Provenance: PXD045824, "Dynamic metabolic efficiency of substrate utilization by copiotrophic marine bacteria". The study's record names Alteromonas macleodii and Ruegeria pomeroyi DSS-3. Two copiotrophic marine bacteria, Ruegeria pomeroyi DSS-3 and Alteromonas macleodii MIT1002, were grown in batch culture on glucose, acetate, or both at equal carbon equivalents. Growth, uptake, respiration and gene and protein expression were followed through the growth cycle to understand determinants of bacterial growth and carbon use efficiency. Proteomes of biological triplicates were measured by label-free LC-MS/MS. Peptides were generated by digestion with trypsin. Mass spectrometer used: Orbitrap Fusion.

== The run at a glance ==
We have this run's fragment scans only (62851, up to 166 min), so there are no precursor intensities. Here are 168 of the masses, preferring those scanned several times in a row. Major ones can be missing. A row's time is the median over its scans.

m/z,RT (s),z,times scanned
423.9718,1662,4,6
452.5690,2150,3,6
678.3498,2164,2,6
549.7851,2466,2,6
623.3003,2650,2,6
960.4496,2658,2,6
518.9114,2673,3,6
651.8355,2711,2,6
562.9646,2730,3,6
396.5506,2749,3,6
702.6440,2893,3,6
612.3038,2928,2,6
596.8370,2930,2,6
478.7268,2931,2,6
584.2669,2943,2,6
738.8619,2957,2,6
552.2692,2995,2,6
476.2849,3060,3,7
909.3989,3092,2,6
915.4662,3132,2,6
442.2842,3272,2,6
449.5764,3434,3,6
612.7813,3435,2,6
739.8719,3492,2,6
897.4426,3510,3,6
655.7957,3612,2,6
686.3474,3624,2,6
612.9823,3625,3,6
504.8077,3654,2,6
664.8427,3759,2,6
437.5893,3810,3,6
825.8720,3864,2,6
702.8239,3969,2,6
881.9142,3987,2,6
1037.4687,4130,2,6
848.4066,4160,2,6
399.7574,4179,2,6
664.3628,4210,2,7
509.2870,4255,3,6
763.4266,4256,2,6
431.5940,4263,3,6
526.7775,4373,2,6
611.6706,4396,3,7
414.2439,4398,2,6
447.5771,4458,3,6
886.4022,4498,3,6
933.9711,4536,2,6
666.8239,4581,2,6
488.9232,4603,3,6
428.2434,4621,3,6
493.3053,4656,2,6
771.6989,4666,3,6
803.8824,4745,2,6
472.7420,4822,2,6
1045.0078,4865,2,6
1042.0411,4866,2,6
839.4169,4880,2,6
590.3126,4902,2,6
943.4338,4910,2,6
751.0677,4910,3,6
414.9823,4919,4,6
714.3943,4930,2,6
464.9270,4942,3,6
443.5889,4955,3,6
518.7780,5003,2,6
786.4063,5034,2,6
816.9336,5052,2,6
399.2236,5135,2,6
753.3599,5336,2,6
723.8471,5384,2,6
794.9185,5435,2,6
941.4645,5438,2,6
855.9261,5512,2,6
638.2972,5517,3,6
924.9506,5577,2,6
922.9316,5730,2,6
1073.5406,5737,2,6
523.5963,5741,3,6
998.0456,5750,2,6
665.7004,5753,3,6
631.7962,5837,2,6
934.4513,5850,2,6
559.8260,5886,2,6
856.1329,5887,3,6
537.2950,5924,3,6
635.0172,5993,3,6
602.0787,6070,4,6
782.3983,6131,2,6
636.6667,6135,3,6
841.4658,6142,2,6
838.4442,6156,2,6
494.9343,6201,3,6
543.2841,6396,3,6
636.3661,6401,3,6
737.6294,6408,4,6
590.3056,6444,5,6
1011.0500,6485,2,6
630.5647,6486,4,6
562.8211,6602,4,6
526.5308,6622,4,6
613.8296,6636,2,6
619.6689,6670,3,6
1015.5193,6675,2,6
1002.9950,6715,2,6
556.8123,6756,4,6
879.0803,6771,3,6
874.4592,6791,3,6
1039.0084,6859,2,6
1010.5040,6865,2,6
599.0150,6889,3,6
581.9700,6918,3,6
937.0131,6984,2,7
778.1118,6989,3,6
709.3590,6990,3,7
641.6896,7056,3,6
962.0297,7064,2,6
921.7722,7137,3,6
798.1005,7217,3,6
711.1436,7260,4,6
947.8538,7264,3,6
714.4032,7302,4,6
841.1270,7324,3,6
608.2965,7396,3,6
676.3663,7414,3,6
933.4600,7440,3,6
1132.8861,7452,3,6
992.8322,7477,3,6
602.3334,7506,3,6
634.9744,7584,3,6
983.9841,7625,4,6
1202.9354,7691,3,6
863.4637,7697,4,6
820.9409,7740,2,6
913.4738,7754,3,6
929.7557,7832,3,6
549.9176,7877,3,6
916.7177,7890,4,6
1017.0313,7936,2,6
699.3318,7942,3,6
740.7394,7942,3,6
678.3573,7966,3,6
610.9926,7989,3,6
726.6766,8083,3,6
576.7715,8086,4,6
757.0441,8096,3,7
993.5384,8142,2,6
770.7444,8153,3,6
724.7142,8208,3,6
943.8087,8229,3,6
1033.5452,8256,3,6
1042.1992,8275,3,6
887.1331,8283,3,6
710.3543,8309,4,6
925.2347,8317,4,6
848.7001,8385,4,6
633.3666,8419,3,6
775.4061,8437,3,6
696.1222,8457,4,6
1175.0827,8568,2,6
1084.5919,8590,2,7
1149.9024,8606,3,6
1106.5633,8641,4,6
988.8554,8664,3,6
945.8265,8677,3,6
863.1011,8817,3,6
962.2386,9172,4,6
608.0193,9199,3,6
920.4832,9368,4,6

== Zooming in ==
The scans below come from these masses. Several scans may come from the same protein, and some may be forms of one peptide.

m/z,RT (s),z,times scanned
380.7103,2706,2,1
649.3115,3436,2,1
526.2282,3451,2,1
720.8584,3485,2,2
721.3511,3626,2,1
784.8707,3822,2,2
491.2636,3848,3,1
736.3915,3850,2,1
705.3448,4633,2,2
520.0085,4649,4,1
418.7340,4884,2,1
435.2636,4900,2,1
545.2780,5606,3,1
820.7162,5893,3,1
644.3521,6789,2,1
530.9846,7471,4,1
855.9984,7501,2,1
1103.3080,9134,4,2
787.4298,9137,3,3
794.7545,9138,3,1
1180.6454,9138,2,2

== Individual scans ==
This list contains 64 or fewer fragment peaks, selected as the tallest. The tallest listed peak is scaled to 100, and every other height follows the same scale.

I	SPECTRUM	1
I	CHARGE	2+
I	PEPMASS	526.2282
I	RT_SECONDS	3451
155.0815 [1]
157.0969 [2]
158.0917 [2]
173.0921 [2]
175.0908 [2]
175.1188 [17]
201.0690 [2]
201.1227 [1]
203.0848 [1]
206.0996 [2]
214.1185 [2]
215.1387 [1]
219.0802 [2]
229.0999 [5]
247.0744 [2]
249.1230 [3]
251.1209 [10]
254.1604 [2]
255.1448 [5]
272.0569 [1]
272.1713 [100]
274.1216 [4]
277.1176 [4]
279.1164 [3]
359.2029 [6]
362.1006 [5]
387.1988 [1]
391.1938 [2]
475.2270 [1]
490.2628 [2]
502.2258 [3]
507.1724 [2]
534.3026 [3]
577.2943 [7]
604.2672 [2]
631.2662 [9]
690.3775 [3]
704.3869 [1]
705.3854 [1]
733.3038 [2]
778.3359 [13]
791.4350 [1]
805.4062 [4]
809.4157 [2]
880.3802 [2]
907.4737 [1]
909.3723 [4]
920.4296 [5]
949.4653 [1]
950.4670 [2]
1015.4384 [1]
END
Putative peptide: AAMFEDDPR
Estimated confidence: 0.99
Next best: none close
Source protein: Pyrimidine 5'-nucleotidase (SPO1374, Q5LTN9)
Peak annotations:
m/z 158.0917: y1-NH3
m/z 175.0908: internal-AM-CO
m/z 175.1188: y1
m/z 203.0848: internal-AM
m/z 249.1230: internal-FE-CO
m/z 251.1209: internal-MF-CO
m/z 254.1604: y2-H2O
m/z 255.1448: y2-NH3
m/z 272.1713: y2
m/z 274.1216: b3
m/z 277.1176: internal-FE
m/z 279.1164: internal-MF
m/z 387.1988: y3
m/z 502.2258: y4
m/z 507.1724: internal-FEDD
m/z 631.2662: y5
m/z 778.3359: y6
m/z 909.3723: y7
Probable co-eluting peptide: MDDLSVTDR/2 at m/z 526.24, with b2 247.0744, b3 362.1006, y3 391.1938, y4 490.2628, y5 577.2943, y6 690.3775, y7 805.4062, y8 920.4296

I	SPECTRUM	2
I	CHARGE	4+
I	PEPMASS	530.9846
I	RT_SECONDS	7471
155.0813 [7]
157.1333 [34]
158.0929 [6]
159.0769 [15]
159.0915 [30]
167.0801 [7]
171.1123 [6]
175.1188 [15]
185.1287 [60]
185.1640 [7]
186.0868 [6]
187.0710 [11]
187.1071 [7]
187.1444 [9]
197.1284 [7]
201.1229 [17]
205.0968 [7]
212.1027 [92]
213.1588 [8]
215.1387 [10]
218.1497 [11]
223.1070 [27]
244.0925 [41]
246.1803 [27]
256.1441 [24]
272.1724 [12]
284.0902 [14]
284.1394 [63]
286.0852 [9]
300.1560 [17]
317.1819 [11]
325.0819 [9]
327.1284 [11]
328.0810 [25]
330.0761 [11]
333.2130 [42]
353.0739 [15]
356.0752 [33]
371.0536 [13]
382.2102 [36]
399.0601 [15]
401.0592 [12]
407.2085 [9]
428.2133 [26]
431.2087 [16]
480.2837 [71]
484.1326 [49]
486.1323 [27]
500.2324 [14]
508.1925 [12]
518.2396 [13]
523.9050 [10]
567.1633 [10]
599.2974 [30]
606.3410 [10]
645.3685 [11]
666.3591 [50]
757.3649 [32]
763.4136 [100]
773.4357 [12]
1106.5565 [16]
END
Putative peptide: unassigned

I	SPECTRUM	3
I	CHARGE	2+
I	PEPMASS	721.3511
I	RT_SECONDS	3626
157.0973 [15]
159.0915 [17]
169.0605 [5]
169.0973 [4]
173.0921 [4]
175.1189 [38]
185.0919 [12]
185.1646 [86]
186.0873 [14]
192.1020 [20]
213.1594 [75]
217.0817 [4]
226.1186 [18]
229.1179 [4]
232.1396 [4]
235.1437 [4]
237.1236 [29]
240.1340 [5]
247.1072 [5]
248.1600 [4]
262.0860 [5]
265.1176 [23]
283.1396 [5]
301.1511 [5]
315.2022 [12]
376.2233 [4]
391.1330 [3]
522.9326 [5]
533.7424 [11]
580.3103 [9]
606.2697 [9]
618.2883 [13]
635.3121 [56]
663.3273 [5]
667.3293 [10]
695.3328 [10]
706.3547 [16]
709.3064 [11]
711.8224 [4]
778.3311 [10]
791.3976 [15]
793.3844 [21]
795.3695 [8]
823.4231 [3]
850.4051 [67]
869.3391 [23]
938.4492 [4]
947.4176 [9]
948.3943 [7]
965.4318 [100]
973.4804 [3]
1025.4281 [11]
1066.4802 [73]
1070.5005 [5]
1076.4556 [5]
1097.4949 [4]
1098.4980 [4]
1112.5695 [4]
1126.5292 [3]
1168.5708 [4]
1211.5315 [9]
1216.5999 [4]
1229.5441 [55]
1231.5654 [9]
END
Putative peptide: IVYTN(deam)GSAPYAER
Estimated confidence: 0.99
Next best: none close
Source protein: Pyrimidine 5'-nucleotidase (SPO1374, Q5LTN9)
Peak annotations:
m/z 169.0973: internal-AP
m/z 175.1189: y1
m/z 185.1646: a2
m/z 213.1594: b2
m/z 217.0817: internal-TN(deam)
m/z 237.1236: internal-YT-CO
m/z 247.1072: internal-YT-H2O
m/z 265.1176: internal-YT
m/z 376.2233: b3
m/z 533.7424: y10²⁺
m/z 606.2697: y11-H2O²⁺
m/z 618.2883: y5-NH3
m/z 635.3121: y5
m/z 706.3547: y6
m/z 793.3844: y7
m/z 850.4051: y8
m/z 947.4176: y9-H2O
m/z 965.4318: y9
m/z 1066.4802: y10
m/z 1211.5315: y11-H2O
m/z 1229.5441: y11

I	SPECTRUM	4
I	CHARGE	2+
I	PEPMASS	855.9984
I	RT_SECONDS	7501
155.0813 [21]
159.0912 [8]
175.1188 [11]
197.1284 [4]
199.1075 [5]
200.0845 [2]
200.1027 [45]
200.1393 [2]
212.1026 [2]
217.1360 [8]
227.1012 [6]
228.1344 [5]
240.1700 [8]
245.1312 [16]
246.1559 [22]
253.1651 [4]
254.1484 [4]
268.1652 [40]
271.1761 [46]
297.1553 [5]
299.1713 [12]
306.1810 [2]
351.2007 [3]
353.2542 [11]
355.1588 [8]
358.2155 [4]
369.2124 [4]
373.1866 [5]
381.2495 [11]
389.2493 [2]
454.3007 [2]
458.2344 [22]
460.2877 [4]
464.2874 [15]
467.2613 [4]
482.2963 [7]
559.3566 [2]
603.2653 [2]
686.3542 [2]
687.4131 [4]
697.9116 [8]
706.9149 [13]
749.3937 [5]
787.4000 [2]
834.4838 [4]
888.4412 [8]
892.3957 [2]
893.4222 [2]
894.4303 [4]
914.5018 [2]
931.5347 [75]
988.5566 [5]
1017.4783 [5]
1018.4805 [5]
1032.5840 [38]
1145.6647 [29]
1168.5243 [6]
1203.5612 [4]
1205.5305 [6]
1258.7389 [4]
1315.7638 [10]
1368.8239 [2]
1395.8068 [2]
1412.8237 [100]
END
Putative peptide: AAGVPGLLTPFQVATLR
Estimated confidence: 0.99
Next best: none close
Source protein: PaaX domain protein (SPO0734, Q5LVG8)
Peak annotations:
m/z 155.0813: internal-PG
m/z 175.1188: y1
m/z 197.1284: internal-VP
m/z 199.1075: internal-TP
m/z 200.1027: b3
m/z 200.1393: internal-QV-CO
m/z 228.1344: internal-QV
m/z 254.1484: internal-GVP
m/z 268.1652: internal-PGL
m/z 271.1761: y2-NH3
m/z 299.1713: b4
m/z 373.1866: internal-PFQ
m/z 381.2495: internal-PGLL
m/z 389.2493: y3
m/z 460.2877: y4
m/z 482.2963: internal-PGLLT
m/z 559.3566: y5
m/z 687.4131: y6
m/z 697.9116: y13-H2O²⁺
m/z 706.9149: y13²⁺
m/z 834.4838: y7
m/z 914.5018: y8-NH3
m/z 931.5347: y8
m/z 1032.5840: y9
m/z 1145.6647: y10
m/z 1258.7389: y11
m/z 1315.7638: y12
m/z 1395.8068: y13-NH3
m/z 1412.8237: y13
Probable co-eluting peptide: YKGLGEMNPEQLWETTLDPDAR/3 at m/z 855.07, with y2 246.1559, y4 458.2344, y8 888.4412, b8 893.4222, y9 1017.4783, y10 1203.5612

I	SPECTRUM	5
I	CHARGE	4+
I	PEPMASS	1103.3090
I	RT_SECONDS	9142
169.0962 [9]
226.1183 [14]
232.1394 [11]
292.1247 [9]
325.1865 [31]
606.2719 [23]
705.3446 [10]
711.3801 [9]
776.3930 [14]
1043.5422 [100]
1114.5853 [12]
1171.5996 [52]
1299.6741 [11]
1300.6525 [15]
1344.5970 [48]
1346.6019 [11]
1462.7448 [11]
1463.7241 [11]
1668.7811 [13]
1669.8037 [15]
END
Putative peptide: no confident match

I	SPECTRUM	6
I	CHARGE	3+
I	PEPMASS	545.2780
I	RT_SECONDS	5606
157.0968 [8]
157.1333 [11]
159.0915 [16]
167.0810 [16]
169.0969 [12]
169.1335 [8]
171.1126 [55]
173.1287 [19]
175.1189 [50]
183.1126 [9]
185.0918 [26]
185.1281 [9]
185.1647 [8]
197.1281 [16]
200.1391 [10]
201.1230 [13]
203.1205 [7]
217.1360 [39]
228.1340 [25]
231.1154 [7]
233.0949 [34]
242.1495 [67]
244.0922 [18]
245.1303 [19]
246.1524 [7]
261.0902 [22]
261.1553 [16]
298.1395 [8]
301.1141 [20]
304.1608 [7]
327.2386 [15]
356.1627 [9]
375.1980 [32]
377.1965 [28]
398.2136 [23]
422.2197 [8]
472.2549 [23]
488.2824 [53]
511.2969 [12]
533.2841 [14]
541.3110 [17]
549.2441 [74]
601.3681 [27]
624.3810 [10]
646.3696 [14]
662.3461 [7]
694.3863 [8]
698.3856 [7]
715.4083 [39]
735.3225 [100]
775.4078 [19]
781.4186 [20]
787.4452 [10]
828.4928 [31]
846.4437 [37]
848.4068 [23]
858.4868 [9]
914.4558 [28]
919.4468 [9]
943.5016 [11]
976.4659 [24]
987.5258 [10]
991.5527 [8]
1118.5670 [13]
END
Putative peptide: VGDQ(deam)IMEAYLLHNK picked at isotope +2
Estimated confidence: 0.60
Next best: VGDQIMEAYLLHNK picked at isotope +3 0.25
Source protein: Peptide/opine/nickel uptake family ABC transporter, ATP-binding protein (SPO1546, Q5LT68)
Peak annotations under the best match:
m/z 157.0968: b2
m/z 261.1553: y2
m/z 398.2136: y3
m/z 511.2969: y4
m/z 624.3810: y5
m/z 787.4452: y6
m/z 858.4868: y7
m/z 987.5258: y8
m/z 1118.5670: y9

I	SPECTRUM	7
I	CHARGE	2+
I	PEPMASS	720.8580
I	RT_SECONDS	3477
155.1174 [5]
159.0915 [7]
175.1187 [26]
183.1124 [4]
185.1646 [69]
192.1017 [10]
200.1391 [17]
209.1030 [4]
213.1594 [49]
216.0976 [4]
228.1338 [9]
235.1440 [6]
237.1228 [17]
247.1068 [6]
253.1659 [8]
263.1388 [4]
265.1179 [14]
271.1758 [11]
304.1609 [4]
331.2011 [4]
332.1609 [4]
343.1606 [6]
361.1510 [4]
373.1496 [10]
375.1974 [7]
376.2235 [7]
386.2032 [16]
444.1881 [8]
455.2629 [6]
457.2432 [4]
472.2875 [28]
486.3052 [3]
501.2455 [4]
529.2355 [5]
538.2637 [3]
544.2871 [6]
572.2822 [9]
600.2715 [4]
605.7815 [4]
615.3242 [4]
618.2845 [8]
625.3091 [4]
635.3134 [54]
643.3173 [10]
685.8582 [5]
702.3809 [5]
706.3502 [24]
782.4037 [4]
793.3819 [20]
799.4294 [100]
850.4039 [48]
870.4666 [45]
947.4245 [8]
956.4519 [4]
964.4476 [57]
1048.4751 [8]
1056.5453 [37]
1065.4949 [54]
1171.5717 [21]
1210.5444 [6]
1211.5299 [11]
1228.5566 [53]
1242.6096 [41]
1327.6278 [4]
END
Against scan 3, this peptide measures about 0.99 Da lighter. Recurring here: scan 3's b2, b3, y1, y5, y6, y7 and y8. Moved by the same mass: scan 3's y9 to 964.4476, y10 to 1065.4949, y11 to 1228.5566.
Putative peptide: IVYTNGSAPYAER
Estimated confidence: 0.99
Next best: none close
Source protein: Pyrimidine 5'-nucleotidase (SPO1374, Q5LTN9)
Peak annotations:
m/z 175.1187: y1
m/z 185.1646: a2
m/z 213.1594: b2
m/z 216.0976: internal-TN
m/z 235.1440: internal-VY-CO
m/z 237.1228: internal-YT-CO
m/z 247.1068: internal-YT-H2O
m/z 263.1388: internal-VY
m/z 265.1179: internal-YT
m/z 304.1609: y2
m/z 332.1609: internal-APY
m/z 375.1974: y3
m/z 376.2235: b3
m/z 538.2637: y4
m/z 605.7815: y11-H2O²⁺
m/z 618.2845: y5-NH3
m/z 635.3134: y5
m/z 706.3502: y6
m/z 793.3819: y7
m/z 850.4039: y8
m/z 947.4245: y9-NH3
m/z 964.4476: y9
m/z 1048.4751: y10-NH3
m/z 1065.4949: y10
m/z 1210.5444: y11-H2O
m/z 1211.5299: y11-NH3
m/z 1228.5566: y11
m/z 1327.6278: y12
Probable co-eluting peptide: AKADWAPTEPVTR/2 at m/z 721.38, with b2 200.1391, b3 271.1758, b4 386.2032, y4 472.2875, b5 572.2822, b6 643.3173, y6 702.3809, y7 799.4294, y8 870.4666, y9 1056.5453, y10 1171.5717, y11 1242.6096

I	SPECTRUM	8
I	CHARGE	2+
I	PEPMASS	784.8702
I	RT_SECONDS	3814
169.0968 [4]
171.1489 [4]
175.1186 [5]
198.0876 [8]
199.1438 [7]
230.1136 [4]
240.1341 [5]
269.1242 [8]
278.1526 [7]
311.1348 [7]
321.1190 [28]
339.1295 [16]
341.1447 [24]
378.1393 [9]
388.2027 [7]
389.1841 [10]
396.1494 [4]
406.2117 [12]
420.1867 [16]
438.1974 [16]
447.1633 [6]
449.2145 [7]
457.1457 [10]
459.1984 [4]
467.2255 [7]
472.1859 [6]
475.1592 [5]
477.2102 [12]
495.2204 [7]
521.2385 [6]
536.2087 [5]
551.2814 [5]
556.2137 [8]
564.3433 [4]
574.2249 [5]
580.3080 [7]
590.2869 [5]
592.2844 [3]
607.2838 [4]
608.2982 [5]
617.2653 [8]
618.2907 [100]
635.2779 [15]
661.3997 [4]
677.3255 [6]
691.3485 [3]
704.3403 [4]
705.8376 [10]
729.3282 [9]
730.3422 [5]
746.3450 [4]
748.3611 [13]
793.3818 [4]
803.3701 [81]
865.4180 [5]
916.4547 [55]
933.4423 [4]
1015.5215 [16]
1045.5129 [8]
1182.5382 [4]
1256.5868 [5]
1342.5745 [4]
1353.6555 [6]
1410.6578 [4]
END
Putative peptide: LLC(cam)STESSVSAVC(cam)R
Estimated confidence: 0.90
Next best: none close
Source protein: DNA-binding protein, putative (SPO2836, Q5LPL2)
Peak annotations:
m/z 175.1186: y1
m/z 592.2844: y5
m/z 691.3485: y6
m/z 865.4180: y8
m/z 1182.5382: y11
m/z 1342.5745: y12

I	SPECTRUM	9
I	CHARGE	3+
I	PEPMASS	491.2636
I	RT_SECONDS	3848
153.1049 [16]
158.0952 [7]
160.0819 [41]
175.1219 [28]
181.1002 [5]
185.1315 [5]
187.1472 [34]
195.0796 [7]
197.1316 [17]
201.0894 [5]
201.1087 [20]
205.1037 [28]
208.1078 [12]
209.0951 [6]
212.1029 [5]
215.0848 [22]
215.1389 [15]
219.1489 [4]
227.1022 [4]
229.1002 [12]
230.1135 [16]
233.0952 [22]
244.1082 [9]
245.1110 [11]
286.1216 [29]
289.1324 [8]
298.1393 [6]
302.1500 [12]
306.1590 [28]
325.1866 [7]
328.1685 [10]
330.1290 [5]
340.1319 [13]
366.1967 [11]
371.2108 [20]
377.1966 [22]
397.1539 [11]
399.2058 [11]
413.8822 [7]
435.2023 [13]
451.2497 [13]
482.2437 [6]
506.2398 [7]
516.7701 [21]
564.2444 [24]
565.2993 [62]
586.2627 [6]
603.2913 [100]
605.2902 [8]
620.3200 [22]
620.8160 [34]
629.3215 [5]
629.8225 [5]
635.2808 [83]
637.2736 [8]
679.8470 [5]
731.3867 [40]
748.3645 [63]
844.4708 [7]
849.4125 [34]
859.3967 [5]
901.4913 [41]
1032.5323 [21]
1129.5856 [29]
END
Putative peptide: ITQPMGIKPEAMR
Estimated confidence: 0.99
Next best: none close
Source protein: PaaX domain protein (SPO0734, Q5LVG8)
Peak annotations:
m/z 212.1029: internal-TQ-H2O
m/z 215.1389: b2
m/z 227.1022: internal-PE
m/z 229.1002: internal-PM
m/z 230.1135: internal-TQ
m/z 245.1110: y4-NH3²⁺
m/z 286.1216: internal-PMG
m/z 289.1324: y2-NH3
m/z 298.1393: internal-PEA
m/z 302.1500: y5²⁺
m/z 306.1590: y2
m/z 325.1866: b3-H2O
m/z 366.1967: y6²⁺
m/z 377.1966: y3
m/z 399.2058: internal-PMGI
m/z 451.2497: y8²⁺
m/z 506.2398: y4
m/z 516.7701: y9²⁺
m/z 565.2993: y10²⁺
m/z 586.2627: y5-NH3
m/z 603.2913: y5
m/z 620.3200: y11-H2O²⁺
m/z 620.8160: y11-NH3²⁺
m/z 629.3215: y11²⁺
m/z 629.8225: y11²⁺ isotope
m/z 679.8470: y12²⁺
m/z 731.3867: y6
m/z 844.4708: y7
m/z 901.4913: y8
m/z 1032.5323: y9
m/z 1129.5856: y10
Probable co-eluting peptide: MTIAEEMR/2 at m/z 490.73, with b2 233.0952, y3 435.2023, y4 564.2444, y5 635.2808, y6 748.3645, y7 849.4125

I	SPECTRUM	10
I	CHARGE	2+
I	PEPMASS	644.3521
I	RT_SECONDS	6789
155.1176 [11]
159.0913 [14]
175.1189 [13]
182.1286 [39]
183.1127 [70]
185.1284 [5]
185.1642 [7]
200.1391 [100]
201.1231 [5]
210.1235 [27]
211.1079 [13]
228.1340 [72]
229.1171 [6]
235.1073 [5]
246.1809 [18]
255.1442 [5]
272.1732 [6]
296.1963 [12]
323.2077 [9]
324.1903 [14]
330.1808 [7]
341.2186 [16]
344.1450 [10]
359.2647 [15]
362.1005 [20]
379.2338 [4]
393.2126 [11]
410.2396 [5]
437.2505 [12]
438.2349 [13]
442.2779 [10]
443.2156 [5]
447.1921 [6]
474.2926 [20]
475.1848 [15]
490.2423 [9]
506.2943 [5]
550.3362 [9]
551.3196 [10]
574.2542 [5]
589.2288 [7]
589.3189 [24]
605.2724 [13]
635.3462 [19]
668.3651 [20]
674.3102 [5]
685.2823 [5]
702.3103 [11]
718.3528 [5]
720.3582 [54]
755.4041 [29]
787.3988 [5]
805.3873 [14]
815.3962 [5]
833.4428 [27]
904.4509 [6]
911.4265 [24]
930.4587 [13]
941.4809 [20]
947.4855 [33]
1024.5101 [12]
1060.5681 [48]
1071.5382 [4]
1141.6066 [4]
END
Putative peptide: QVLNIMDDLVK
Estimated confidence: 0.99
Next best: none close
Source protein: Peptide/opine/nickel uptake family ABC transporter, ATP-binding protein (SPO1546, Q5LT68)
Peak annotations:
m/z 200.1391: a2
m/z 201.1231: internal-DL-CO
m/z 210.1235: b2-H2O
m/z 211.1079: b2-NH3
m/z 228.1340: b2
m/z 229.1171: internal-DL
m/z 246.1809: y2
m/z 323.2077: b3-H2O
m/z 324.1903: b3-NH3
m/z 341.2186: b3
m/z 344.1450: internal-DDL
m/z 359.2647: y3
m/z 362.1005: internal-MDD
m/z 437.2505: b4-H2O
m/z 438.2349: b4-NH3
m/z 443.2156: internal-DDLV
m/z 474.2926: y4
m/z 475.1848: internal-IMDD
m/z 550.3362: b5-H2O
m/z 551.3196: b5-NH3
m/z 589.3189: y5
m/z 635.3462: precursor-H2O²⁺
m/z 720.3582: y6
m/z 833.4428: y7
m/z 911.4265: b8-H2O
m/z 930.4587: y8-NH3
m/z 947.4855: y8
m/z 1024.5101: b9-H2O
m/z 1060.5681: y9

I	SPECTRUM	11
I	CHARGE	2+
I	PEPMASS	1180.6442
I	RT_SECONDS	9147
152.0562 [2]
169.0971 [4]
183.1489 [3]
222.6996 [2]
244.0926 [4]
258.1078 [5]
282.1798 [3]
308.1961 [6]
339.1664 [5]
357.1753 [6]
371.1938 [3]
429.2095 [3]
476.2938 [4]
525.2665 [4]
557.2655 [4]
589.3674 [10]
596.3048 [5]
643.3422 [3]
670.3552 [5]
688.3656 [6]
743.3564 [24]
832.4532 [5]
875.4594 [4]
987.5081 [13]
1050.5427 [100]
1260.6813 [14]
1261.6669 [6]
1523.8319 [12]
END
Putative peptide: EQVFALLDALPLPPLPALNEAE
Estimated confidence: 0.90
Next best: none close
Source protein: PaaX domain protein (SPO0734, Q5LVG8)
Peak annotations:
m/z 169.0971: internal-PA
m/z 244.0926: internal-NE
m/z 258.1078: b2
m/z 282.1798: internal-ALP
m/z 308.1961: internal-PLP
m/z 339.1664: b3-H2O
m/z 357.1753: b3
m/z 525.2665: internal-PALNE
m/z 557.2655: b5-H2O
m/z 589.3674: internal-PPLPAL
m/z 596.3048: internal-PALNEA
m/z 670.3552: b6-H2O
m/z 688.3656: b6
m/z 743.3564: y7
m/z 987.5081: b9
m/z 1050.5427: y10
m/z 1260.6813: y12

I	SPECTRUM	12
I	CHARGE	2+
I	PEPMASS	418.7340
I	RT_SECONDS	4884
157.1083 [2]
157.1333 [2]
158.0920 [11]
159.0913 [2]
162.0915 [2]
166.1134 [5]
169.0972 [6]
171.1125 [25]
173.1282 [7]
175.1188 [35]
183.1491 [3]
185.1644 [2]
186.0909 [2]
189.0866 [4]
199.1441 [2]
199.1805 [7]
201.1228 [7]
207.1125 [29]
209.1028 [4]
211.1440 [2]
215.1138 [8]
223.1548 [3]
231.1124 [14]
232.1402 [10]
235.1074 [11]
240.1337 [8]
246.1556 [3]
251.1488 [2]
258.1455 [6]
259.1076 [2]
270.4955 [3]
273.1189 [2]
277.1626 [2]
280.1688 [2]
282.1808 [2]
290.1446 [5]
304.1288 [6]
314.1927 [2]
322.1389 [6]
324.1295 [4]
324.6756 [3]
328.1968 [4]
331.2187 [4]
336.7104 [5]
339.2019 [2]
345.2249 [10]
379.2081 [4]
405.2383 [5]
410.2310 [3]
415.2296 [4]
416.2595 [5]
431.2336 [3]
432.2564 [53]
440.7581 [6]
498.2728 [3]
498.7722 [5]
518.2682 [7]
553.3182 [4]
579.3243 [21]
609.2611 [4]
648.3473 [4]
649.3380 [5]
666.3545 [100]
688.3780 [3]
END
Putative peptide: GISFSLGR
Estimated confidence: 0.99
Next best: none close
Source protein: Peptide/opine/nickel uptake family ABC transporter, ATP-binding protein (SPO1546, Q5LT68)
Peak annotations:
m/z 157.1083: y1-H2O
m/z 158.0920: y1-NH3
m/z 171.1125: b2
m/z 173.1282: internal-IS-CO
m/z 175.1188: y1
m/z 201.1228: internal-IS
m/z 207.1125: internal-SF-CO
m/z 215.1138: y2-NH3
m/z 232.1402: y2
m/z 235.1074: internal-SF
m/z 240.1337: b3-H2O
m/z 258.1455: b3
m/z 304.1288: internal-SFS-H2O
m/z 322.1389: internal-SFS
m/z 324.6756: y6-H2O²⁺
m/z 328.1968: y3-NH3
m/z 345.2249: y3
m/z 415.2296: y4-NH3
m/z 432.2564: y4
m/z 579.3243: y5
m/z 648.3473: y6-H2O
m/z 666.3545: y6
Probable co-eluting peptide: APIPALGLSNAAR/3 at m/z 417.58, with b2 169.0972, y2 246.1556, b3 282.1808, y4 431.2336, y5 518.2682, y7 688.3780

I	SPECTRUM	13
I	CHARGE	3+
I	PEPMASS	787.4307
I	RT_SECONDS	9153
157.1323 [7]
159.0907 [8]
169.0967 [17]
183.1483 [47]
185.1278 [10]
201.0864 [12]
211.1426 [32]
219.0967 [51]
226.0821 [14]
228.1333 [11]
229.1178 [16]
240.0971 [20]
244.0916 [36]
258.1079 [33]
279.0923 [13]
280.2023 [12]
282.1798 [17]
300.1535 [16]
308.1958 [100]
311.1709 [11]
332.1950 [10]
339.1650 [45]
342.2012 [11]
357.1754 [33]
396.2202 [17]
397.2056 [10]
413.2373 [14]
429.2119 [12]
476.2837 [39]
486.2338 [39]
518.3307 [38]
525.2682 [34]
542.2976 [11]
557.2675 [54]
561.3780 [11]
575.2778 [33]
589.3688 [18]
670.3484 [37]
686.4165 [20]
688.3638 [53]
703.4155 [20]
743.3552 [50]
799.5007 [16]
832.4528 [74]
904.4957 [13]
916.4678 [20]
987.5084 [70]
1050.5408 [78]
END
Same neutral mass as scan 11, in a different charge state and at about the same time. Recurring here: that scan's b2, b3, b6, b9, y7 and y10.
Putative peptide: EQVFALLDALPLPPLPALNEAE
Estimated confidence: 0.90
Next best: none close
Source protein: PaaX domain protein (SPO0734, Q5LVG8)
Peak annotations:
m/z 157.1323: internal-AL-CO
m/z 169.0967: internal-PA
m/z 183.1483: internal-LP-CO
m/z 185.1278: internal-AL
m/z 201.0864: y2-H2O
m/z 211.1426: internal-LP
m/z 219.0967: y2
m/z 226.0821: internal-NE-H2O
m/z 228.1333: internal-QV
m/z 229.1178: internal-LD
m/z 240.0971: b2-H2O
m/z 244.0916: internal-NE
m/z 258.1079: b2
m/z 282.1798: internal-ALP
m/z 300.1535: internal-LDA
m/z 308.1958: internal-PLP
m/z 332.1950: internal-FAL
m/z 339.1650: b3-H2O
m/z 342.2012: internal-LLD
m/z 357.1754: b3
m/z 396.2202: internal-PALN
m/z 397.2056: internal-DALP
m/z 413.2373: internal-ALLD
m/z 476.2837: internal-PPLPA
m/z 486.2338: b4-H2O
m/z 518.3307: internal-PLPPL
m/z 525.2682: internal-PALNE
m/z 557.2675: b5-H2O
m/z 575.2778: b5
m/z 589.3688: internal-PPLPAL
m/z 670.3484: b6-H2O
m/z 688.3638: b6
m/z 743.3552: y7
m/z 916.4678: b8
m/z 987.5084: b9
m/z 1050.5408: y10

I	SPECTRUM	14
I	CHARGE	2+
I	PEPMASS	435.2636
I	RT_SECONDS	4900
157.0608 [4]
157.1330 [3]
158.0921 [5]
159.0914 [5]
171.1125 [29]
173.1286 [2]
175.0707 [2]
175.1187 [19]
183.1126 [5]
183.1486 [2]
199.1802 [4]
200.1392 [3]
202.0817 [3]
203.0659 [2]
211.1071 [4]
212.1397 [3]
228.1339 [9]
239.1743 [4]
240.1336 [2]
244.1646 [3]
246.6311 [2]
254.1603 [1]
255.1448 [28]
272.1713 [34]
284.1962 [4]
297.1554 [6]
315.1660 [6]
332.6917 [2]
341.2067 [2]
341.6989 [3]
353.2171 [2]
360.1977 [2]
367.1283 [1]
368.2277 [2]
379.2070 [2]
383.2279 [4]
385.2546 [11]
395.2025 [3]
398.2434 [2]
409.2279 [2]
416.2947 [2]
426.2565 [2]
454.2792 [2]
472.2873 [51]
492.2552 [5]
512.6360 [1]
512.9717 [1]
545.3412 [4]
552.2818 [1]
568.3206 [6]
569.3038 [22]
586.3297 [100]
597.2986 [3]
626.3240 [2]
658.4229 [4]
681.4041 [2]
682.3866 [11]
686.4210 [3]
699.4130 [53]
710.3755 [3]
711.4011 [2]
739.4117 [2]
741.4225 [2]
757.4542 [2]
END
Putative peptide: GLLNSLPR
Estimated confidence: 0.99
Next best: none close
Source protein: Peptide/opine/nickel uptake family ABC transporter, ATP-binding protein (SPO1546, Q5LT68)
Peak annotations:
m/z 158.0921: y1-NH3
m/z 171.1125: b2
m/z 175.1187: y1
m/z 202.0817: internal-NS
m/z 228.1339: y4-NH3²⁺
m/z 254.1603: y2-H2O
m/z 255.1448: y2-NH3
m/z 272.1713: y2
m/z 284.1962: b3
m/z 297.1554: internal-LNS-H2O
m/z 315.1660: internal-LNS
m/z 341.2067: y6-H2O²⁺
m/z 341.6989: y6-NH3²⁺
m/z 368.2277: y3-NH3
m/z 385.2546: y3
m/z 398.2434: b4
m/z 426.2565: precursor-H2O²⁺
m/z 454.2792: y4-H2O
m/z 472.2873: y4
m/z 568.3206: y5-H2O
m/z 569.3038: y5-NH3
m/z 586.3297: y5
m/z 681.4041: y6-H2O
m/z 682.3866: y6-NH3
m/z 699.4130: y6

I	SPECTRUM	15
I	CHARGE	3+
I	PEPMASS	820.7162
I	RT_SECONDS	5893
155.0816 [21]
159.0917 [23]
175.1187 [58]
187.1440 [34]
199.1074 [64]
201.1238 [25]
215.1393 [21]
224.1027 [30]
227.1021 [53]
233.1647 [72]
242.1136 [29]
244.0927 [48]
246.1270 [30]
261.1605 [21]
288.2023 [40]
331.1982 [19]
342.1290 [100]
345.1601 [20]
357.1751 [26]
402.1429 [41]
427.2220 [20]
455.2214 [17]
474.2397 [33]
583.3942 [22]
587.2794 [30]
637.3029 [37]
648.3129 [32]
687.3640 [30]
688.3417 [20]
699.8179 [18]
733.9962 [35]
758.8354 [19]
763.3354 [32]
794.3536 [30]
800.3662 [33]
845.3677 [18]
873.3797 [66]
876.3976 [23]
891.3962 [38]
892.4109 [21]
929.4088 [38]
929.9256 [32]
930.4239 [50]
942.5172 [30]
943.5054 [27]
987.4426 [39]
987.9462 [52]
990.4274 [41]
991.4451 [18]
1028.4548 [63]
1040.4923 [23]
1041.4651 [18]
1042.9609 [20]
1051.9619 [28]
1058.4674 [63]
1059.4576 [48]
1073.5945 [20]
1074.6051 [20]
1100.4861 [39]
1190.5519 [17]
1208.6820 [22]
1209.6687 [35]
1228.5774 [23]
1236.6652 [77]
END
Putative peptide: LFPEDLGTAC(cam)QSLHQDC(cam)AELR
Estimated confidence: 0.99
Next best: none close
Source protein: PaaX domain protein (SPO0734, Q5LVG8)
Peak annotations:
m/z 175.1187: y1
m/z 233.1647: a2
m/z 261.1605: b2
m/z 288.2023: y2
m/z 342.1290: internal-PED
m/z 648.3129: y5
m/z 733.9962: y19³⁺
m/z 758.8354: y12²⁺
m/z 763.3354: y6
m/z 794.3536: y13²⁺
m/z 873.3797: y15²⁺
m/z 891.3962: y7
m/z 929.9256: y16²⁺
m/z 930.4239: y16²⁺ isotope
m/z 987.4426: y17²⁺
m/z 987.9462: y17²⁺ isotope
m/z 1028.4548: y8
m/z 1042.9609: y18-H2O²⁺
m/z 1051.9619: y18²⁺
m/z 1100.4861: y19²⁺
m/z 1228.5774: y10

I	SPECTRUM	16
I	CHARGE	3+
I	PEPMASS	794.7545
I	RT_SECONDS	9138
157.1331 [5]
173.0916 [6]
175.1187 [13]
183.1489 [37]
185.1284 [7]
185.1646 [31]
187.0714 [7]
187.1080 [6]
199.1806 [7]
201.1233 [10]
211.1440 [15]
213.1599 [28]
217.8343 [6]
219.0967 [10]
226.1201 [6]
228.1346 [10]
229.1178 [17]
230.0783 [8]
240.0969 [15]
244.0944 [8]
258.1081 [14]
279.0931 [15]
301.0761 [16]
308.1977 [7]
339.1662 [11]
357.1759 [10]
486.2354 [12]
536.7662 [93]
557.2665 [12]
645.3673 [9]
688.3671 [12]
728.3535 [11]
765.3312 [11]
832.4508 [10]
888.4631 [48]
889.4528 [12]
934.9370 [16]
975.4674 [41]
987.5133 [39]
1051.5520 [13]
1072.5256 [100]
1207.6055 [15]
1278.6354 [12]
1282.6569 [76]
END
Putative peptide: EQVFALLDALPLPPLPALNEAE + a sodium ion in place of a proton (+21.982 Da) (site open)
Estimated confidence: 0.40
Next best: none close
Source protein: PaaX domain protein (SPO0734, Q5LVG8), if the peptide is right
Peak annotations:
m/z 157.1331: internal-AL-CO
m/z 183.1489: internal-LP-CO
m/z 185.1284: internal-AL
m/z 187.0714: internal-DA
m/z 201.1233: internal-LD-CO
m/z 211.1440: internal-LP
m/z 219.0967: y2
m/z 228.1346: internal-QV
m/z 229.1178: internal-LD
m/z 240.0969: b2-H2O
m/z 258.1081: b2
m/z 308.1977: internal-PLP
m/z 339.1662: b3-H2O
m/z 357.1759: b3
m/z 486.2354: b4-H2O
m/z 557.2665: b5-H2O
m/z 688.3671: b6
m/z 765.3312: y7
m/z 975.4674: y9
m/z 987.5133: b9
m/z 1072.5256: y10
m/z 1282.6569: y12

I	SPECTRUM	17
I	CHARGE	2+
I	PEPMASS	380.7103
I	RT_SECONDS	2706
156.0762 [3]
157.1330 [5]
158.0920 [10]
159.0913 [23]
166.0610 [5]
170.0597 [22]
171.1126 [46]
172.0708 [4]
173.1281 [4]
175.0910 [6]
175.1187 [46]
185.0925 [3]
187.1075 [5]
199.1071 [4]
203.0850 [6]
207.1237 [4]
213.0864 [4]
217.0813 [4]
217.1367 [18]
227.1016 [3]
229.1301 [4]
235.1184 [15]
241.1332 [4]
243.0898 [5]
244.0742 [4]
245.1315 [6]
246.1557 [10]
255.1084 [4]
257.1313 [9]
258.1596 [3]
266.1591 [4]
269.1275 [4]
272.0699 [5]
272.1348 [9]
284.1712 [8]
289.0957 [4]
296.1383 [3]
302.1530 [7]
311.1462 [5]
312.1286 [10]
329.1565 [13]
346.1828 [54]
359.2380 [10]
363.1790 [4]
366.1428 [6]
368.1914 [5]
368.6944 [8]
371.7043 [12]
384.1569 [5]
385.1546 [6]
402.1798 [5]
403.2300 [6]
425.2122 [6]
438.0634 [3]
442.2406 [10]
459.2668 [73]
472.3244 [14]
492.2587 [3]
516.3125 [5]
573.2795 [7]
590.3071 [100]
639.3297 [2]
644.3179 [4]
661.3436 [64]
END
Putative peptide: VAMLGNR
Estimated confidence: 0.99
Next best: none close
Source protein: DNA-binding protein, putative (SPO2836, Q5LPL2)
Peak annotations:
m/z 158.0920: y1-NH3
m/z 171.1126: b2
m/z 172.0708: internal-GN
m/z 175.0910: internal-AM-CO
m/z 175.1187: y1
m/z 203.0850: internal-AM
m/z 217.1367: internal-ML-CO
m/z 245.1315: internal-ML
m/z 272.1348: y2-NH3
m/z 302.1530: b3
m/z 329.1565: y3-NH3
m/z 346.1828: y3
m/z 371.7043: precursor-H2O²⁺
m/z 442.2406: y4-NH3
m/z 459.2668: y4
m/z 573.2795: y5-NH3
m/z 590.3071: y5
m/z 644.3179: y6-NH3
m/z 661.3436: y6

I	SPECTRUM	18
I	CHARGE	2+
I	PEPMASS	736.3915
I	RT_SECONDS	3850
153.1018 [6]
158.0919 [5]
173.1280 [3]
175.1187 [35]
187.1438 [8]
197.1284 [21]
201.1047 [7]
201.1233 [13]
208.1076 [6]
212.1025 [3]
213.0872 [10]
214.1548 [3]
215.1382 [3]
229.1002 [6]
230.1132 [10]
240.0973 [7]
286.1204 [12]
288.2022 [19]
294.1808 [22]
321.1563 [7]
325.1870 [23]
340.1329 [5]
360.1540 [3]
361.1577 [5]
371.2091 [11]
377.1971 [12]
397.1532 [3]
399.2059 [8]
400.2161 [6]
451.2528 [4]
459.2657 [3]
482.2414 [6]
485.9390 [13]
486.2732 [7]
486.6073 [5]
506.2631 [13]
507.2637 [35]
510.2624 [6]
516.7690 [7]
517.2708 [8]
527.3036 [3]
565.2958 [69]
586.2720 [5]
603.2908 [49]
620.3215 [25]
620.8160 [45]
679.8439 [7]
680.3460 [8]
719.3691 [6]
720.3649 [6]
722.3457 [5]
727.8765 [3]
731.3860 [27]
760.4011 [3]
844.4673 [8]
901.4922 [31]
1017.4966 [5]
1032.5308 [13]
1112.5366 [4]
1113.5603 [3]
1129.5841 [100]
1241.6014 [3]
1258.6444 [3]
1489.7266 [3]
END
The same neutral mass as scan 9, in a different charge state and at about the same time. The peaks in common include that scan's y7, y8, y8²⁺, y9, y9²⁺, y10, y10²⁺ and y12²⁺.
Putative peptide: ITQPMGIKPEAMR
Estimated confidence: 0.99
Next best: none close
Source protein: PaaX domain protein (SPO0734, Q5LVG8)
Peak annotations:
m/z 158.0919: y1-NH3
m/z 175.1187: y1
m/z 187.1438: a2
m/z 197.1284: b2-H2O
m/z 201.1047: internal-PM-CO
m/z 212.1025: internal-TQ-H2O
m/z 215.1382: b2
m/z 229.1002: internal-PM
m/z 230.1132: internal-TQ
m/z 286.1204: internal-PMG
m/z 325.1870: b3-H2O
m/z 377.1971: y3
m/z 399.2059: internal-PMGI
m/z 451.2528: y8²⁺
m/z 516.7690: y9²⁺
m/z 517.2708: y9²⁺ isotope
m/z 527.3036: internal-PMGIK
m/z 565.2958: y10²⁺
m/z 603.2908: y5
m/z 620.3215: y11-H2O²⁺
m/z 620.8160: y11-NH3²⁺
m/z 679.8439: y12²⁺
m/z 680.3460: y12²⁺ isotope
m/z 727.8765: precursor-NH3²⁺
m/z 731.3860: y6
m/z 844.4673: y7
m/z 901.4922: y8
m/z 1032.5308: y9
m/z 1129.5841: y10

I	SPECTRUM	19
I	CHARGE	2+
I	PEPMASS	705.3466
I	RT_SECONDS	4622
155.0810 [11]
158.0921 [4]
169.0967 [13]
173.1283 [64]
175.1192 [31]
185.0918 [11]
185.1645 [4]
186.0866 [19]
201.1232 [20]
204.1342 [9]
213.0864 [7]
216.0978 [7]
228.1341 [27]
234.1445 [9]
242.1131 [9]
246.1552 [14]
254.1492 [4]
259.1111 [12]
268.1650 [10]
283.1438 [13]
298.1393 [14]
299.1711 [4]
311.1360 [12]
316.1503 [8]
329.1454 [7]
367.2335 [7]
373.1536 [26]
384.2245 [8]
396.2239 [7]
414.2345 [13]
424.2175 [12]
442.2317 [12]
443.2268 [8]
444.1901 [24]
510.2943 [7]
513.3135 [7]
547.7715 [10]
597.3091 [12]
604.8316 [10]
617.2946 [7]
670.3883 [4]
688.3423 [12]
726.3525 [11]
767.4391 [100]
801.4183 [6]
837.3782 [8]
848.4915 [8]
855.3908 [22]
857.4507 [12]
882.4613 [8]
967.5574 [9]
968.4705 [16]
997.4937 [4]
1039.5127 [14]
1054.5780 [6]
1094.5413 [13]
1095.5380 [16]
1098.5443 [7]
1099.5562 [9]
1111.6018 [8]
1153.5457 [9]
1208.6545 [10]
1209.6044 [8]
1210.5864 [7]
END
Putative peptide: SIDPDDGSLYLSK
Estimated confidence: 0.90
Next best: none close
Source protein: DNA-binding protein, putative (SPO2836, Q5LPL2)
Peak annotations:
m/z 173.1283: a2
m/z 201.1232: b2
m/z 234.1445: y2
m/z 298.1393: b3-H2O
m/z 316.1503: b3
m/z 384.2245: y7²⁺
m/z 510.2943: y4
m/z 547.7715: y10²⁺
m/z 767.4391: y7
m/z 882.4613: y8
m/z 997.4937: y9
m/z 1094.5413: y10
m/z 1095.5380: y10 isotope

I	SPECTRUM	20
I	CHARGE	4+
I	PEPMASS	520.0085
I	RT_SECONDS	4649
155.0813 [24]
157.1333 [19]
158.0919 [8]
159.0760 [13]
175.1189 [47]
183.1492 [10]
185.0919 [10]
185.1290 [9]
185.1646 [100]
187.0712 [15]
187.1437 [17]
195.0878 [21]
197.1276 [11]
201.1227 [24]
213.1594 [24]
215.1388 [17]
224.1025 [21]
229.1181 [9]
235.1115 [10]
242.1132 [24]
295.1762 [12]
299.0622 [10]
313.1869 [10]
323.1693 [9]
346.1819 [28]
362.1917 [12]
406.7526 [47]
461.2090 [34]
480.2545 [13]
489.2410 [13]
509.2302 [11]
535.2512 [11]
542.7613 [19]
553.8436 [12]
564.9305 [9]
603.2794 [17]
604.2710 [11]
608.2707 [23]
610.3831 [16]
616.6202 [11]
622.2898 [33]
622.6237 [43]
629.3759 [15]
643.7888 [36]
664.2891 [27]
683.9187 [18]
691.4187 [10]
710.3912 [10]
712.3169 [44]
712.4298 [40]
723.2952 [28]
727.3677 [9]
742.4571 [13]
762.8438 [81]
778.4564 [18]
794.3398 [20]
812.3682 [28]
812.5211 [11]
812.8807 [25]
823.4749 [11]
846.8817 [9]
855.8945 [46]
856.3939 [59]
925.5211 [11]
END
Putative peptide: LVGPSVTHSDRDGFESAFR
Estimated confidence: 0.99
Next best: none close
Source protein: DNA-binding protein, putative (SPO2836, Q5LPL2)
Peak annotations:
m/z 158.0919: y1-NH3
m/z 175.1189: y1
m/z 185.1646: a2
m/z 213.1594: b2
m/z 224.1025: internal-GPS-H2O
m/z 242.1132: internal-GPS
m/z 480.2545: y4
m/z 542.7613: y9²⁺
m/z 603.2794: y16³⁺
m/z 622.2898: y17³⁺
m/z 622.6237: y17³⁺ isotope
m/z 643.7888: y11²⁺
m/z 712.3169: y12²⁺
m/z 762.8438: y13²⁺
m/z 846.8817: y15-H2O²⁺
m/z 855.8945: y15²⁺
m/z 856.3939: y15²⁺ isotope

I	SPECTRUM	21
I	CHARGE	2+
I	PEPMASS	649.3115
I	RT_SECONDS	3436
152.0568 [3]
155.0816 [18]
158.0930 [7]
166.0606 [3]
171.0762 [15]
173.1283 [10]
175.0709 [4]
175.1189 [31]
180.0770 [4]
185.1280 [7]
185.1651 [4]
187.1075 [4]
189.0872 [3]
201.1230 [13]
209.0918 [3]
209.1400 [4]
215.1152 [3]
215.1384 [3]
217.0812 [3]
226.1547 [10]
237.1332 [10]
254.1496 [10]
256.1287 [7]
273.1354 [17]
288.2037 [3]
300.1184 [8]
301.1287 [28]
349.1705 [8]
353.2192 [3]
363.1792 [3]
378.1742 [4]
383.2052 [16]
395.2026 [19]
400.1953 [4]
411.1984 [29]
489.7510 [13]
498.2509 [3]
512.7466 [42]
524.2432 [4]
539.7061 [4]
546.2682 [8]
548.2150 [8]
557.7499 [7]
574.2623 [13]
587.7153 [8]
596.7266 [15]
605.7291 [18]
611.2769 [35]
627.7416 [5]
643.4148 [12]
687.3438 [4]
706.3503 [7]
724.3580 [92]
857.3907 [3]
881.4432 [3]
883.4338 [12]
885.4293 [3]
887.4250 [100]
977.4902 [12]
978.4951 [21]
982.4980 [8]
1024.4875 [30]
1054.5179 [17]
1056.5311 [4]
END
Putative peptide: SSVHYLSEYGR
Estimated confidence: 0.99
Next best: none close
Source protein: PaaX domain protein (SPO0734, Q5LVG8)
Peak annotations:
m/z 158.0930: y1-NH3
m/z 173.1283: internal-LS-CO
m/z 175.0709: b2
m/z 175.1189: y1
m/z 187.1075: internal-SV
m/z 189.0872: internal-SE-CO
m/z 201.1230: internal-LS
m/z 209.1400: internal-VH-CO
m/z 215.1152: y2-NH3
m/z 217.0812: internal-SE
m/z 237.1332: internal-VH
m/z 256.1287: b3-H2O
m/z 273.1354: internal-HY-CO
m/z 301.1287: internal-HY
m/z 378.1742: y3-NH3
m/z 383.2052: a4
m/z 395.2026: y3
m/z 400.1953: internal-VHY
m/z 411.1984: b4
m/z 512.7466: y8²⁺
m/z 524.2432: y4
m/z 546.2682: a5
m/z 574.2623: b5
m/z 611.2769: y5
m/z 687.3438: b6
m/z 706.3503: y6-H2O
m/z 724.3580: y6
m/z 887.4250: y7
m/z 1024.4875: y8

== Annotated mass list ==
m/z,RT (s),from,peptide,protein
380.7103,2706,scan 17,VAMLGNR,"DNA-binding protein, putative (Q5LPL2)"
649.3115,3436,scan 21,SSVHYLSEYGR,PaaX domain protein (Q5LVG8)
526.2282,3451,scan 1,AAMFEDDPR,Pyrimidine 5'-nucleotidase (Q5LTN9)
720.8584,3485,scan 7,IVYTNGSAPYAER,Pyrimidine 5'-nucleotidase (Q5LTN9)
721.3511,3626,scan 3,IVYTN(deam)GSAPYAER,Pyrimidine 5'-nucleotidase (Q5LTN9)
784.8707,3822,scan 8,LLC(cam)STESSVSAVC(cam)R,"DNA-binding protein, putative (Q5LPL2)"
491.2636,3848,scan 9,ITQPMGIKPEAMR,PaaX domain protein (Q5LVG8)
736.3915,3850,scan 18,ITQPMGIKPEAMR,PaaX domain protein (Q5LVG8)
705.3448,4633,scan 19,SIDPDDGSLYLSK,"DNA-binding protein, putative (Q5LPL2)"
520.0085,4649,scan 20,LVGPSVTHSDRDGFESAFR,"DNA-binding protein, putative (Q5LPL2)"
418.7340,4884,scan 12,GISFSLGR,"Peptide/opine/nickel uptake family ABC transporter, ATP-binding protein (Q5LT68)"
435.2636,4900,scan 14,GLLNSLPR,"Peptide/opine/nickel uptake family ABC transporter, ATP-binding protein (Q5LT68)"
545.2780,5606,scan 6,VGDQ(deam)IMEAYLLHNK picked at isotope +2 (uncertain),"Peptide/opine/nickel uptake family ABC transporter, ATP-binding protein (Q5LT68)"
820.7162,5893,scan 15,LFPEDLGTAC(cam)QSLHQDC(cam)AELR,PaaX domain protein (Q5LVG8)
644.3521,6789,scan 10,QVLNIMDDLVK,"Peptide/opine/nickel uptake family ABC transporter, ATP-binding protein (Q5LT68)"
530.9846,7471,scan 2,not assigned,-
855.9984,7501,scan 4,AAGVPGLLTPFQVATLR,PaaX domain protein (Q5LVG8)
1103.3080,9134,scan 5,not assigned,-
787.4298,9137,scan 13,EQVFALLDALPLPPLPALNEAE,PaaX domain protein (Q5LVG8)
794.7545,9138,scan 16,"EQVFALLDALPLPPLPALNEAE and a sodium ion in place of a proton (+21.982 Da), position not fixed by the fragments (only a guess)","PaaX domain protein (Q5LVG8), if the peptide is right"
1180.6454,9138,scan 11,EQVFALLDALPLPPLPALNEAE,PaaX domain protein (Q5LVG8)

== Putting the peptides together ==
- Scans 1, 3 and 7: 2 peptides of Pyrimidine 5'-nucleotidase (SPO1374, Q5LTN9). These scans cover residues 109-121 and 166-174 of its 214 residues.
- Scans 4, 9, 11, 13, 15, 18 and 21: 5 peptides of PaaX domain protein (SPO0734, Q5LVG8). These scans cover residues 50-62, 82-92, 175-212 and 245-266 of its 266 residues. Scan 16 may belong here too.
- Scans 6, 10, 12 and 14: 4 peptides of Peptide/opine/nickel uptake family ABC transporter, ATP-binding protein (SPO1546, Q5LT68). These scans cover residues 25-32, 107-120, 190-200 and 250-257 of its 284 residues.
- Scans 8, 17, 19 and 20: 4 peptides of DNA-binding protein, putative (SPO2836, Q5LPL2). These scans cover residues 12-25, 80-98, 146-158 and 163-169 of its 263 residues.